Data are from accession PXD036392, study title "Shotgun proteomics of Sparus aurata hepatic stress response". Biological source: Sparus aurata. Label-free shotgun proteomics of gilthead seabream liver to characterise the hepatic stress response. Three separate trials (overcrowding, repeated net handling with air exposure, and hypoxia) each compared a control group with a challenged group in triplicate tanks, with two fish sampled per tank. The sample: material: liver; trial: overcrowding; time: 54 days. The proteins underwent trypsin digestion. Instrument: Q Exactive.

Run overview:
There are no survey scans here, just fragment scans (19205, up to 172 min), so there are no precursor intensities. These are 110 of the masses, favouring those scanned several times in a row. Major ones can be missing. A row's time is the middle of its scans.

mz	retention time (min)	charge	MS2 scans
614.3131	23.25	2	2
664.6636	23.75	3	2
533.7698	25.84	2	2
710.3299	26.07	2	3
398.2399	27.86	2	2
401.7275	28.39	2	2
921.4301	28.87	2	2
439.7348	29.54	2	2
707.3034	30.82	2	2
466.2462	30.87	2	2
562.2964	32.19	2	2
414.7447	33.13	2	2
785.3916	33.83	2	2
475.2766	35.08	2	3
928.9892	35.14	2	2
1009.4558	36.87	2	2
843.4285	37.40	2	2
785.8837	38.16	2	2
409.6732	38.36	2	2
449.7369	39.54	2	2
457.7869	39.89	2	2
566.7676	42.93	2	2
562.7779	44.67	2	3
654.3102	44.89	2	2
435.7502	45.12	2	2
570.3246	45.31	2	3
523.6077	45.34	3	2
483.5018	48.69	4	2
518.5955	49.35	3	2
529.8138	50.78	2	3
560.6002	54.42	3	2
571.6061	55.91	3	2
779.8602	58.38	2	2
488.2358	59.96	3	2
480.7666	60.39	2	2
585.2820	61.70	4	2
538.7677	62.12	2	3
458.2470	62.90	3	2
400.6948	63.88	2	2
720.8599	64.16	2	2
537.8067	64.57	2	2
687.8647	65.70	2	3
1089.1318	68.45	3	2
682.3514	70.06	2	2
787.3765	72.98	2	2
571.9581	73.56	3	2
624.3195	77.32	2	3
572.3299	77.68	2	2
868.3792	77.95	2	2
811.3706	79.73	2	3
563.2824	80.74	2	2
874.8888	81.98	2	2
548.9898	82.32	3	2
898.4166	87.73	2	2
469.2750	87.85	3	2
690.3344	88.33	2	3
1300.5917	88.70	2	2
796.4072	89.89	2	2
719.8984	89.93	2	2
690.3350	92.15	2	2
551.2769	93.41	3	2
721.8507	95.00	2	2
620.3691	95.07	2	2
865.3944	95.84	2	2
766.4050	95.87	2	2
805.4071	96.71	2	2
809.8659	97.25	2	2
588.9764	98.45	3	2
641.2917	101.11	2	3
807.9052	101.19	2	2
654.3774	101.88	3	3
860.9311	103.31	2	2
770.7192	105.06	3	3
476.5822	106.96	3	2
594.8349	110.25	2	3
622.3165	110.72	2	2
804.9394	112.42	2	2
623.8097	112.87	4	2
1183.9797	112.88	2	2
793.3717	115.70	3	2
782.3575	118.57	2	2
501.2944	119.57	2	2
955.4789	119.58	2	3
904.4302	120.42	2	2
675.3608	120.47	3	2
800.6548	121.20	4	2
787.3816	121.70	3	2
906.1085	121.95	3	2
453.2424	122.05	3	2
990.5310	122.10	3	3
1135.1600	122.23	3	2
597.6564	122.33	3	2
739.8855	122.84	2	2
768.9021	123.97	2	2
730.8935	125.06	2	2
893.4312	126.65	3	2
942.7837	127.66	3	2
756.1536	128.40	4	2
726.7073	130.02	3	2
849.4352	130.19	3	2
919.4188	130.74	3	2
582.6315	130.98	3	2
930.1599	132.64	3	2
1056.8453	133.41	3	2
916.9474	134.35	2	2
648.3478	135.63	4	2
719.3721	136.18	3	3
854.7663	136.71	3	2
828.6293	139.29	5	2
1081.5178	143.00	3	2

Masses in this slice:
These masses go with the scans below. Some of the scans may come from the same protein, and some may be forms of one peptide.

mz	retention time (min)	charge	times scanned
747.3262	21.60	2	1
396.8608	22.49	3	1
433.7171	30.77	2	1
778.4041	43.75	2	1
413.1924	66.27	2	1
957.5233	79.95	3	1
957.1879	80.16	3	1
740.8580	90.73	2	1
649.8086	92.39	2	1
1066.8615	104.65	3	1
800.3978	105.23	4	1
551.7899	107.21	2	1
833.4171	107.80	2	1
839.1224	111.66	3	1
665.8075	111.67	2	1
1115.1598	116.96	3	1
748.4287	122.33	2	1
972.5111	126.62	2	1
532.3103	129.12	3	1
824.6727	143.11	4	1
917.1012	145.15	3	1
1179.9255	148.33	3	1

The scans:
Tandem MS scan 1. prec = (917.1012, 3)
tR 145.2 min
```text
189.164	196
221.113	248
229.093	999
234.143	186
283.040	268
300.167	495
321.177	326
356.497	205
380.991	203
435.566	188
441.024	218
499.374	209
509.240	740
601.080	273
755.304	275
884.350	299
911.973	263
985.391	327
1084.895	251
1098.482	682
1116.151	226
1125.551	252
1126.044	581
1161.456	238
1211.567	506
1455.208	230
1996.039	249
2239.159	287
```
Call: GGNVGDGGGAADRVINQILTEMDGMSSK 0.90
Explained peaks: 234.14 = y2; 321.18 = y3; 509.24 = y5; 755.30 = y7; 884.35 = y8; 985.39 = y9; 1098.48 = y10; 1211.57 = y11; 1125.55 = y22^2+; 229.09 = b3; 1126.04 = y22^2+ iso1

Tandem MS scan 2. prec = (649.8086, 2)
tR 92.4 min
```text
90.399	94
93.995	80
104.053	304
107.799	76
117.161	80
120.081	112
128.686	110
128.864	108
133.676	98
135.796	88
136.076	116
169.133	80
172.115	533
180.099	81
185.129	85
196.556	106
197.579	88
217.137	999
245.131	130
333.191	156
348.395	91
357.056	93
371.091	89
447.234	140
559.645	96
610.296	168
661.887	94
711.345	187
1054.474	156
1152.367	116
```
Call: MIDDITYNWK 0.99
Explained peaks: 333.19 = y2; 447.23 = y3; 610.30 = y4; 711.35 = y5; 1054.47 = y8; 245.13 = b2; 217.14 = a2; 104.05 = imm(M); 136.08 = imm(Y)

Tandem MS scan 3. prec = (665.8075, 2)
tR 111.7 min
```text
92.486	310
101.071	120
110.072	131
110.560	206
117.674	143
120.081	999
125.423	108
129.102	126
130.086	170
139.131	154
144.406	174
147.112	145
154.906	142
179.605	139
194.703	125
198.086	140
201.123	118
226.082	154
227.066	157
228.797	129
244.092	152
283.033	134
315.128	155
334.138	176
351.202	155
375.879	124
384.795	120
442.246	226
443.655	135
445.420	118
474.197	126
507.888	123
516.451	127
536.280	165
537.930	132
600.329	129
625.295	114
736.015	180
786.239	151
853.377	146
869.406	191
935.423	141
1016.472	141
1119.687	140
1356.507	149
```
Call: QDAFADFANFGK 0.99
Explained peaks: 147.11 = y1; 351.20 = y3; 536.28 = y5; 869.41 = y8; 1016.47 = y9; 244.09 = b2; 315.13 = b3; 129.10 = y1-18; 130.09 = y1-17; 226.08 = b2-18; 227.07 = b2-17; 101.07 = a1; 334.14 = int(DAF); 120.08 = imm(F)

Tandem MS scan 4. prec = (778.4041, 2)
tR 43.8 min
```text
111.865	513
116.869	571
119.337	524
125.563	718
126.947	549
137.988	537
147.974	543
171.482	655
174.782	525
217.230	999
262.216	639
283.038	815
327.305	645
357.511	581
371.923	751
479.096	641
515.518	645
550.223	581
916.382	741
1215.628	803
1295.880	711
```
Call: RPSFDDIFKQFR 0.60
Explained peaks: 1215.63 = y9

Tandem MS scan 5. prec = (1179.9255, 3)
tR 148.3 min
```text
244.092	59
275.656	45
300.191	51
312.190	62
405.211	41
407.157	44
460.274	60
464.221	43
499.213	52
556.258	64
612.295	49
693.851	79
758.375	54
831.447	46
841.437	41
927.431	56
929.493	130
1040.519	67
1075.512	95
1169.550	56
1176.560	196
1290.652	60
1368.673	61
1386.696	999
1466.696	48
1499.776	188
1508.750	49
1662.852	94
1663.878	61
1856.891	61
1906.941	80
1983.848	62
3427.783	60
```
Call: LVSSGVDSALSTSESLVDQYLPLTEDELELEAK 0.90
Explained peaks: 460.27 = y4; 831.45 = y7; 1075.51 = y9; 1176.56 = y10; 1386.70 = y12; 693.85 = y12^2+; 1499.78 = y13; 1662.85 = y14; 300.19 = b3; 929.49 = b10; 1368.67 = y12-18; 244.09 = int(DQ); 312.19 = int(PLT); 405.21 = int(QYL); 407.16 = int(DQY); 556.26 = int(PLTED)

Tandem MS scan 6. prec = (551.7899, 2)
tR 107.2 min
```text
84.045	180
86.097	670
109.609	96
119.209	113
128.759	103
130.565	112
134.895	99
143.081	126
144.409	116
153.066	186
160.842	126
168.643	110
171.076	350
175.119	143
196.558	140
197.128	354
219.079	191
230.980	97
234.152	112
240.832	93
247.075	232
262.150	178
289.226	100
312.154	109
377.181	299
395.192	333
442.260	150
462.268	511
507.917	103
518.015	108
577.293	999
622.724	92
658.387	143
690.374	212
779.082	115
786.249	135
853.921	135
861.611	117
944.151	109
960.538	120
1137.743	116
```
Call: (-17.03)-QLSTLDSLSR 0.99
Explained peaks: 175.12 = y1; 262.15 = y2; 462.27 = y4; 577.29 = y5; 690.37 = y6; 312.15 = b3; 395.19 = b4-18; 84.05 = a1; 197.13 = a2; 86.10 = imm(L/I)

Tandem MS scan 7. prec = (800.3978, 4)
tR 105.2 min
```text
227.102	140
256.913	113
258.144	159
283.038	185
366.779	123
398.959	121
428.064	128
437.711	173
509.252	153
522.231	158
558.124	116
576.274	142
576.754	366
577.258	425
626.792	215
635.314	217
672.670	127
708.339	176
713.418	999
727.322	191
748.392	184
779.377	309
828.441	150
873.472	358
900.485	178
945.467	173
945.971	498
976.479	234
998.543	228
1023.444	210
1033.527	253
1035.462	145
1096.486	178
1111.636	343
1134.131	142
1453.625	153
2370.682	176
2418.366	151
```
Call: TGVIDHHNYDVSDPGEHTLIVADPENLLK 0.90
Explained peaks: 713.42 = y6; 828.44 = y7; 998.54 = y9; 1111.64 = y10; 873.47 = y16^2+; 258.14 = b3; 437.71 = b8^2+; 576.75 = b10^2+; 1453.63 = b13; 727.32 = b13^2+; 1035.46 = b19-18^2+; 522.23 = int(PGEHT); 635.31 = int(PGEHTL); 577.26 = b10^2+ iso1

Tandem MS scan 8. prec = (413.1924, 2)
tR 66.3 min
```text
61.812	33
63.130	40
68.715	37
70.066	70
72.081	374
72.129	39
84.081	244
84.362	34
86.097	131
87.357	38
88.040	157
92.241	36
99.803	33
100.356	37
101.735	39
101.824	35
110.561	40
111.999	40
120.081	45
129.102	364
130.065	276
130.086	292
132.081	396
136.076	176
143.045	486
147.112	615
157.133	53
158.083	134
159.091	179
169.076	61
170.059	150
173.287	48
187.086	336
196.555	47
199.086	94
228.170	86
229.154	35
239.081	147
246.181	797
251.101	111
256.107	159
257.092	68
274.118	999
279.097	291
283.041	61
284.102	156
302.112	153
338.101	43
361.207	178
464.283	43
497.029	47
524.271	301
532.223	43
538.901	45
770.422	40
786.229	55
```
Call: not identified

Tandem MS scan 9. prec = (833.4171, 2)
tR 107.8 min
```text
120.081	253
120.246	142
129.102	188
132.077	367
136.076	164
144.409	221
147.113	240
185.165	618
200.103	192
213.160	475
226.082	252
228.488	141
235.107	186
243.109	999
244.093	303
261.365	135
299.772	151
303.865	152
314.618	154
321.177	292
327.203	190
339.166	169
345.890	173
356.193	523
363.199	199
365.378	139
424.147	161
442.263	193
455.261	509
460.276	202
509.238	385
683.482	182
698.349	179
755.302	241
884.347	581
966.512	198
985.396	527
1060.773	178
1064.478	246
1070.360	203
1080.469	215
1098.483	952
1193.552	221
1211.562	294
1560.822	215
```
Against scan 1, this peptide measures about 1083.46 Da lighter. Shared peaks include that scan's y3, y5, y7, y8, y9, y10 and y11.
Call: VINQILTEMDGMSSK 0.99
Explained peaks: 147.11 = y1; 321.18 = y3; 509.24 = y5; 755.30 = y7; 884.35 = y8; 985.40 = y9; 1098.48 = y10; 1211.56 = y11; 213.16 = b2; 327.20 = b3; 455.26 = b4; 129.10 = y1-18; 1080.47 = y10-18; 1193.55 = y11-18; 185.17 = a2; 243.11 = int(NQ); 356.19 = int(INQ)

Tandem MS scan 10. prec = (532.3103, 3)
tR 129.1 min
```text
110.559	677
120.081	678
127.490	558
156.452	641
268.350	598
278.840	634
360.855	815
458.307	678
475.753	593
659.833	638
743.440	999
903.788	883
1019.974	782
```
Call: TGAIVDVPVGVELLGR 0.60
Explained peaks: 458.31 = y4; 743.44 = y7

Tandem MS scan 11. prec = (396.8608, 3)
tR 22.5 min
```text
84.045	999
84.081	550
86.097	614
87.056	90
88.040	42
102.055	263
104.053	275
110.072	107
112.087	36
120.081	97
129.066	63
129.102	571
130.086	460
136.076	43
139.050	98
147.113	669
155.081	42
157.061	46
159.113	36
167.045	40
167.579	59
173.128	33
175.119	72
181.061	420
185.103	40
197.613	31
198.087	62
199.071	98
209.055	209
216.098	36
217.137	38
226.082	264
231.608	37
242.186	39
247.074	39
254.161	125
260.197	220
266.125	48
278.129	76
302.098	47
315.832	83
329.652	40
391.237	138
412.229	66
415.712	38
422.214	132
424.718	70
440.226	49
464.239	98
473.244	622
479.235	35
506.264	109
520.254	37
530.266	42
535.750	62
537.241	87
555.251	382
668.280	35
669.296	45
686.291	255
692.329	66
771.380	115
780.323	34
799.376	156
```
Call: ENPRGEDIMK 0.90; ENPRGEDMIK 0.10
These differ by one swap of neighbours.
Explained peaks (top candidate): 147.11 = y1; 391.24 = y3; 506.26 = y4; 692.33 = y6; 424.72 = y7^2+; 473.24 = y8^2+; 315.83 = y8^3+; 530.27 = y9^2+; 129.10 = y1-18; 130.09 = y1-17; 415.71 = y7-18^2+; 464.24 = y8-18^2+; 226.08 = b2-18; 479.24 = b4-18; 537.24 = b5-17; 780.32 = b7-18; 102.06 = a1; 216.10 = a2; 302.10 = int(GED); 440.23 = int(PRGE); 555.25 = int(PRGED); 84.05 = imm(E-18); 84.08 = imm(K-17); 86.10 = imm(L/I); 87.06 = imm(N); 88.04 = imm(D); 104.05 = imm(M); 112.09 = imm(R-17)

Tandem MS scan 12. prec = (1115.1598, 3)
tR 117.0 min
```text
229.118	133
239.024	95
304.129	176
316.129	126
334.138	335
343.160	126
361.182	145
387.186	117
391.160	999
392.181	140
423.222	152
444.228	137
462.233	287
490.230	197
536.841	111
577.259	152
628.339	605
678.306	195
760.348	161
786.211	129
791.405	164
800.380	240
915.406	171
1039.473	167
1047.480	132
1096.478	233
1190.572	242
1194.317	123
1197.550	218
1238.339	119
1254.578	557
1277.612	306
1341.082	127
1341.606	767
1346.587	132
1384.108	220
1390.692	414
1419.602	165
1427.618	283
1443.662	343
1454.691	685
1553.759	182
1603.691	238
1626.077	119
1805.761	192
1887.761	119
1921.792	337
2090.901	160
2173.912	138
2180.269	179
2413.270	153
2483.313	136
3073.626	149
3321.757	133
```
Call: DAFGVSSTSNSVTGIDAMC(+57.02)PSSKEDFTEFEK 0.90
Explained peaks: 423.22 = y3; 800.38 = y6; 915.41 = y7; 1443.66 = y12; 1603.69 = y13; 1805.76 = y15; 2090.90 = y18; 1096.48 = y19^2+; 1384.11 = y25^2+; 1427.62 = y26^2+; 334.14 = b3; 391.16 = b4; 490.23 = b5; 577.26 = b6; 392.18 = y6-17^2+; 316.13 = b3-18; 462.23 = a5; 387.19 = int(TGID)
Looks chimeric with: DLYANTVLSGGTTM(+15.99)YPGIADR [z=2] - 229.12 = b2; 361.18 = y3; 628.34 = y6; 678.31 = b6; 791.41 = y7; 1197.55 = y11; 1254.58 = y12; 1341.61 = y13; 1454.69 = y14; 1553.76 = y15

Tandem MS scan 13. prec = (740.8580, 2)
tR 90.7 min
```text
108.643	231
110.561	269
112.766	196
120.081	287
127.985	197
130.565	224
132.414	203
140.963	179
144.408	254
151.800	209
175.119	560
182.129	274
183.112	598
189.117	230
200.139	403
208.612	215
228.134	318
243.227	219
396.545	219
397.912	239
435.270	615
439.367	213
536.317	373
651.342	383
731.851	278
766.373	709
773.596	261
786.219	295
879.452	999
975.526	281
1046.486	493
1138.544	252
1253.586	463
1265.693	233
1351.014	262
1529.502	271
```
Call: QVDC(+57.02)VLDDYVVR 0.99
Explained peaks: 175.12 = y1; 536.32 = y4; 651.34 = y5; 766.37 = y6; 879.45 = y7; 1138.54 = y9; 1253.59 = y10; 228.13 = b2; 200.14 = a2; 731.85 = prec-18^2+

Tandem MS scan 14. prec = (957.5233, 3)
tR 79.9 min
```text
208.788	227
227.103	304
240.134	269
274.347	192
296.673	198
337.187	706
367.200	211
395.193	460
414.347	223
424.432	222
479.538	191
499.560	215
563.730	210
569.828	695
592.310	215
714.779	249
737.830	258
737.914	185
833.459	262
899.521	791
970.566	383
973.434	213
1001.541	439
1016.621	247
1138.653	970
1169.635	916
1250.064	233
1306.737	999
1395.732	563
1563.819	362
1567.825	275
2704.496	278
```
Call: KAEPAPAPAPAPAPEPAPAPAAPAVDLSAVK via the M+1 peak 0.90
Explained peaks: 899.52 = y9; 970.57 = y10; 1138.65 = y12; 569.83 = y12^2+; 1306.74 = y14; 737.91 = y16^2+; 833.46 = b9; 1001.54 = b11; 1169.64 = b13; 1395.73 = b15; 1563.82 = b17; 240.13 = b5-18^2+; 227.10 = int(EP); 337.19 = int(PAPA); 395.19 = int(EPAP)

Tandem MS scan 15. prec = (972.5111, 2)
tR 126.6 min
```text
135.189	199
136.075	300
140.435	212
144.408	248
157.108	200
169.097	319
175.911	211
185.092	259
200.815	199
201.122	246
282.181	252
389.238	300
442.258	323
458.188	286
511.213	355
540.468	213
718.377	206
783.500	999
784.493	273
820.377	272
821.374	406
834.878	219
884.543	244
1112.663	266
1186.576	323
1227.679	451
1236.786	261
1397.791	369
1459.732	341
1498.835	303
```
Call: ESAGTTGLDDLTPALIIEK 0.90
Explained peaks: 389.24 = y3; 783.50 = y7; 884.54 = y8; 1112.66 = y10; 1227.68 = y11; 1397.79 = y13; 1498.84 = y14; 282.18 = int(PAL)

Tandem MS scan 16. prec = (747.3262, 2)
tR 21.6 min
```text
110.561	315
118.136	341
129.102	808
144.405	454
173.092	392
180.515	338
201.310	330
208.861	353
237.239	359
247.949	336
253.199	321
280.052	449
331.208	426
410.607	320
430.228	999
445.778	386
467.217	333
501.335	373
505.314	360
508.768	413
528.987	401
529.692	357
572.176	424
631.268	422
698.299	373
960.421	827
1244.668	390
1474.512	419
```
Call: no confident match

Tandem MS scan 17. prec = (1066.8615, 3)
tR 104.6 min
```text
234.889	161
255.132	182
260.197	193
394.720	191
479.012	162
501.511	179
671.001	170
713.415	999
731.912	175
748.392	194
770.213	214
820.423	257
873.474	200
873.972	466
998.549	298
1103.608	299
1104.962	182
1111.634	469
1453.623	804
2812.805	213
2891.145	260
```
The same neutral mass as scan 7, in a different charge state. The peaks in common include scan 7's b13, y6, y9, y10 and y16^2+.
Call: TGVIDHHNYDVSDPGEHTLIVADPENLLK 0.60
Explained peaks: 260.20 = y2; 713.42 = y6; 998.55 = y9; 1111.63 = y10; 731.91 = y13^2+; 873.47 = y16^2+; 1453.62 = b13

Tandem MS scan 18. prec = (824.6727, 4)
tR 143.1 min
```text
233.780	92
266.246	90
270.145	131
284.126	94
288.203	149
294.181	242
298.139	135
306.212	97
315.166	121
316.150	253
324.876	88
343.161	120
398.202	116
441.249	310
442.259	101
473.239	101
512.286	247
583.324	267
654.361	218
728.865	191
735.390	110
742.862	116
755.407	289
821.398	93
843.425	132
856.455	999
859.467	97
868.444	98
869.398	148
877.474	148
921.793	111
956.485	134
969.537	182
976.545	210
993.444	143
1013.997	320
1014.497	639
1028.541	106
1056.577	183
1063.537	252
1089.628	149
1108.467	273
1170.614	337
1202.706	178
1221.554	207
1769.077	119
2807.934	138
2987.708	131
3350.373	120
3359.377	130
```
Call: SLSTEGLKPMFHQLDINDVNSITTAAAFFK 0.90
Explained peaks: 294.18 = y2; 441.25 = y3; 512.29 = y4; 583.32 = y5; 654.36 = y6; 755.41 = y7; 856.46 = y8; 969.54 = y9; 1056.58 = y10; 1170.61 = y11; 728.87 = b13^2+; 956.49 = b17^2+; 1014.00 = b18^2+; 1063.54 = b19^2+; 270.15 = b3-18; 315.17 = int(NSI); 343.16 = int(DIN); 1014.50 = b18^2+ iso1
Looks chimeric with: TSEQLLVLENFIGGK [z=2] - 877.47 = y8; 976.55 = y9; 1089.63 = y10; 1202.71 = y11

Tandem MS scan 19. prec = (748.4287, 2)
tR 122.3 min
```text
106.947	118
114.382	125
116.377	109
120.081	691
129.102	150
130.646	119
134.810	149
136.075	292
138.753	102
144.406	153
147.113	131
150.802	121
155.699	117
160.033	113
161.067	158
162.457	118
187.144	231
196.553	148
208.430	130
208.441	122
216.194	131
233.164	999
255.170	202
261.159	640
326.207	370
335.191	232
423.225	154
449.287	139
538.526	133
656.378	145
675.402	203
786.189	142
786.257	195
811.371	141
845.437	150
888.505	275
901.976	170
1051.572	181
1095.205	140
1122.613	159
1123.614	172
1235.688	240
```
Call: FLIAYNVNLISTK 0.99
Explained peaks: 147.11 = y1; 335.19 = y3; 675.40 = y6; 888.51 = y8; 1051.57 = y9; 1122.61 = y10; 1235.69 = y11; 261.16 = b2; 129.10 = y1-18; 233.16 = a2; 120.08 = imm(F); 136.08 = imm(Y); 1123.61 = y10 iso1

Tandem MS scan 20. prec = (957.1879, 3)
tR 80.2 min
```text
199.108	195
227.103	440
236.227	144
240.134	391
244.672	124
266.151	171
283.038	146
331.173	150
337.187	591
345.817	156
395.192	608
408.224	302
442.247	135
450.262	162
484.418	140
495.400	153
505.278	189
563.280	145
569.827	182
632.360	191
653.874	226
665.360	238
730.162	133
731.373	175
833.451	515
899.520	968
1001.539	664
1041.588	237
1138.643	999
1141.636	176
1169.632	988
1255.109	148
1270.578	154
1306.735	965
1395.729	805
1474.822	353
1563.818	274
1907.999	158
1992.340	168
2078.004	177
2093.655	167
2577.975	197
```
Call: KAEPAPAPAPAPAPEPAPAPAAPAVDLSAVK 0.90
Explained peaks: 632.36 = y6; 899.52 = y9; 450.26 = y9^2+; 1041.59 = y11; 1138.64 = y12; 569.83 = y12^2+; 1306.74 = y14; 653.87 = y14^2+; 1474.82 = y16; 665.36 = b7; 833.45 = b9; 1001.54 = b11; 1169.63 = b13; 1395.73 = b15; 1563.82 = b17; 408.22 = b4-18; 240.13 = b5-18^2+; 1141.64 = a13; 199.11 = int(EP-28); 227.10 = int(EP); 266.15 = int(PAP); 337.19 = int(PAPA); 395.19 = int(EPAP); 505.28 = int(PAPAPA); 563.28 = int(PAPAPE)

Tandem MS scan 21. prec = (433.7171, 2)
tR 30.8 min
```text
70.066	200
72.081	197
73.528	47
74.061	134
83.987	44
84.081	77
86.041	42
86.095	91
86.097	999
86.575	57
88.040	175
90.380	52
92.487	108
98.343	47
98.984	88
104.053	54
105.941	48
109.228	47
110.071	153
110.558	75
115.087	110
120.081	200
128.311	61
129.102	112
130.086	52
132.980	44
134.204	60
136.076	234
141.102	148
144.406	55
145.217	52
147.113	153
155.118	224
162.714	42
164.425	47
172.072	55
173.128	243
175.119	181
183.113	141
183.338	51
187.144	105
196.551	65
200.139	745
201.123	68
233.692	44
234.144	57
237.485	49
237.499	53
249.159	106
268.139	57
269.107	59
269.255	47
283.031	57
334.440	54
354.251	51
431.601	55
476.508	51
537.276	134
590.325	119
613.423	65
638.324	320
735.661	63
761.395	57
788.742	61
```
Call: no confident match

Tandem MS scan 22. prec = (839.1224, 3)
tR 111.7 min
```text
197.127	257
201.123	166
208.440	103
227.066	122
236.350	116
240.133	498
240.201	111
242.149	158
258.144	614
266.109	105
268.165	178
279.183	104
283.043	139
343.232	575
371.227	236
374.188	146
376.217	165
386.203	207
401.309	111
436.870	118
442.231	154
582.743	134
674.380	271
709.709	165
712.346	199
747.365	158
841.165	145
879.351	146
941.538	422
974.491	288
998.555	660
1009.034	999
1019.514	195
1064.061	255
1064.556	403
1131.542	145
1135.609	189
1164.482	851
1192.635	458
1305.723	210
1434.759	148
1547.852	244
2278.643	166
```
Call: LSGIQPGDTVLELGHGPGLGLQSAAK 0.99
Explained peaks: 376.22 = y4; 674.38 = y7; 941.54 = y10; 998.56 = y11; 1135.61 = y12; 1192.64 = y13; 1305.72 = y14; 1434.76 = y15; 1547.85 = y16; 1009.03 = y21^2+; 201.12 = b2; 258.14 = b3; 371.23 = b4; 1064.06 = y22-18^2+; 240.13 = b3-18; 1064.56 = b11-17; 343.23 = a4; 242.15 = int(IQ); 268.17 = int(PGL); 386.20 = int(SGIQ)

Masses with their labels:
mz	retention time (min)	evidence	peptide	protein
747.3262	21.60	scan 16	unknown	-
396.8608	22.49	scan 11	ENPRGEDIMK	Glutathione S-transferase rho (A0A671U158)
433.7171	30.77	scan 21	unknown	-
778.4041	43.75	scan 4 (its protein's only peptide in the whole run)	RPSFDDIFKQFR (uncertain)	Guanylate cyclase (A0A671UMG1), if the peptide is right (rests on one peptide)
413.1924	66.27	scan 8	unknown	-
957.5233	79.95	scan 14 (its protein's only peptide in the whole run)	KAEPAPAPAPAPAPEPAPAPAAPAVDLSAVK via the M+1 peak	MYL1 (rests on one peptide)
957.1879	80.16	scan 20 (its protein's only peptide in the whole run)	KAEPAPAPAPAPAPEPAPAPAAPAVDLSAVK	MYL1 (rests on one peptide)
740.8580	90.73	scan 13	QVDC(+57.02)VLDDYVVR	kng1
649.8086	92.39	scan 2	MIDDITYNWK	a variant or close relative of Glutathione S-transferase rho (A0A671U158)
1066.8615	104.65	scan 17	TGVIDHHNYDVSDPGEHTLIVADPENLLK (uncertain)	DDOST, if the peptide is right
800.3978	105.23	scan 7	TGVIDHHNYDVSDPGEHTLIVADPENLLK	DDOST
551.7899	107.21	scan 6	(-17.03)-QLSTLDSLSR	CLEC10A
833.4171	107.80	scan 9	VINQILTEMDGMSSK	VCP
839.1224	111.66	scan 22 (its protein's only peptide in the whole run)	LSGIQPGDTVLELGHGPGLGLQSAAK	Zgc:194242 (A0A671U2V1) (rests on one peptide)
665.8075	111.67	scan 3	QDAFADFANFGK	clint1a
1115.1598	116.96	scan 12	DAFGVSSTSNSVTGIDAMC(+57.02)PSSKEDFTEFEK	EIF3J
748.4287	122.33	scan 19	FLIAYNVNLISTK	FTCD
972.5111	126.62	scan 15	ESAGTTGLDDLTPALIIEK	chchd6
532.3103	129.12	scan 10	TGAIVDVPVGVELLGR (uncertain)	a variant or close relative of ATP5F1A, if the peptide is right
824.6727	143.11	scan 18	SLSTEGLKPMFHQLDINDVNSITTAAAFFK	carbonyl reductase (NADPH) (K7P680)
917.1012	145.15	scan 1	GGNVGDGGGAADRVINQILTEMDGMSSK	VCP
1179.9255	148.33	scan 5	LVSSGVDSALSTSESLVDQYLPLTEDELELEAK	PLIN2

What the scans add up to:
- Scans 1 and 9: 2 peptides of Transitional endoplasmic reticulum ATPase (VCP, A0A671VWG5). These scans cover residues 587-614 of its 806 residues.
- Scans 2 and 11: 2 peptides of Glutathione S-transferase rho (LOC115579343, A0A671U158) or of its close relatives.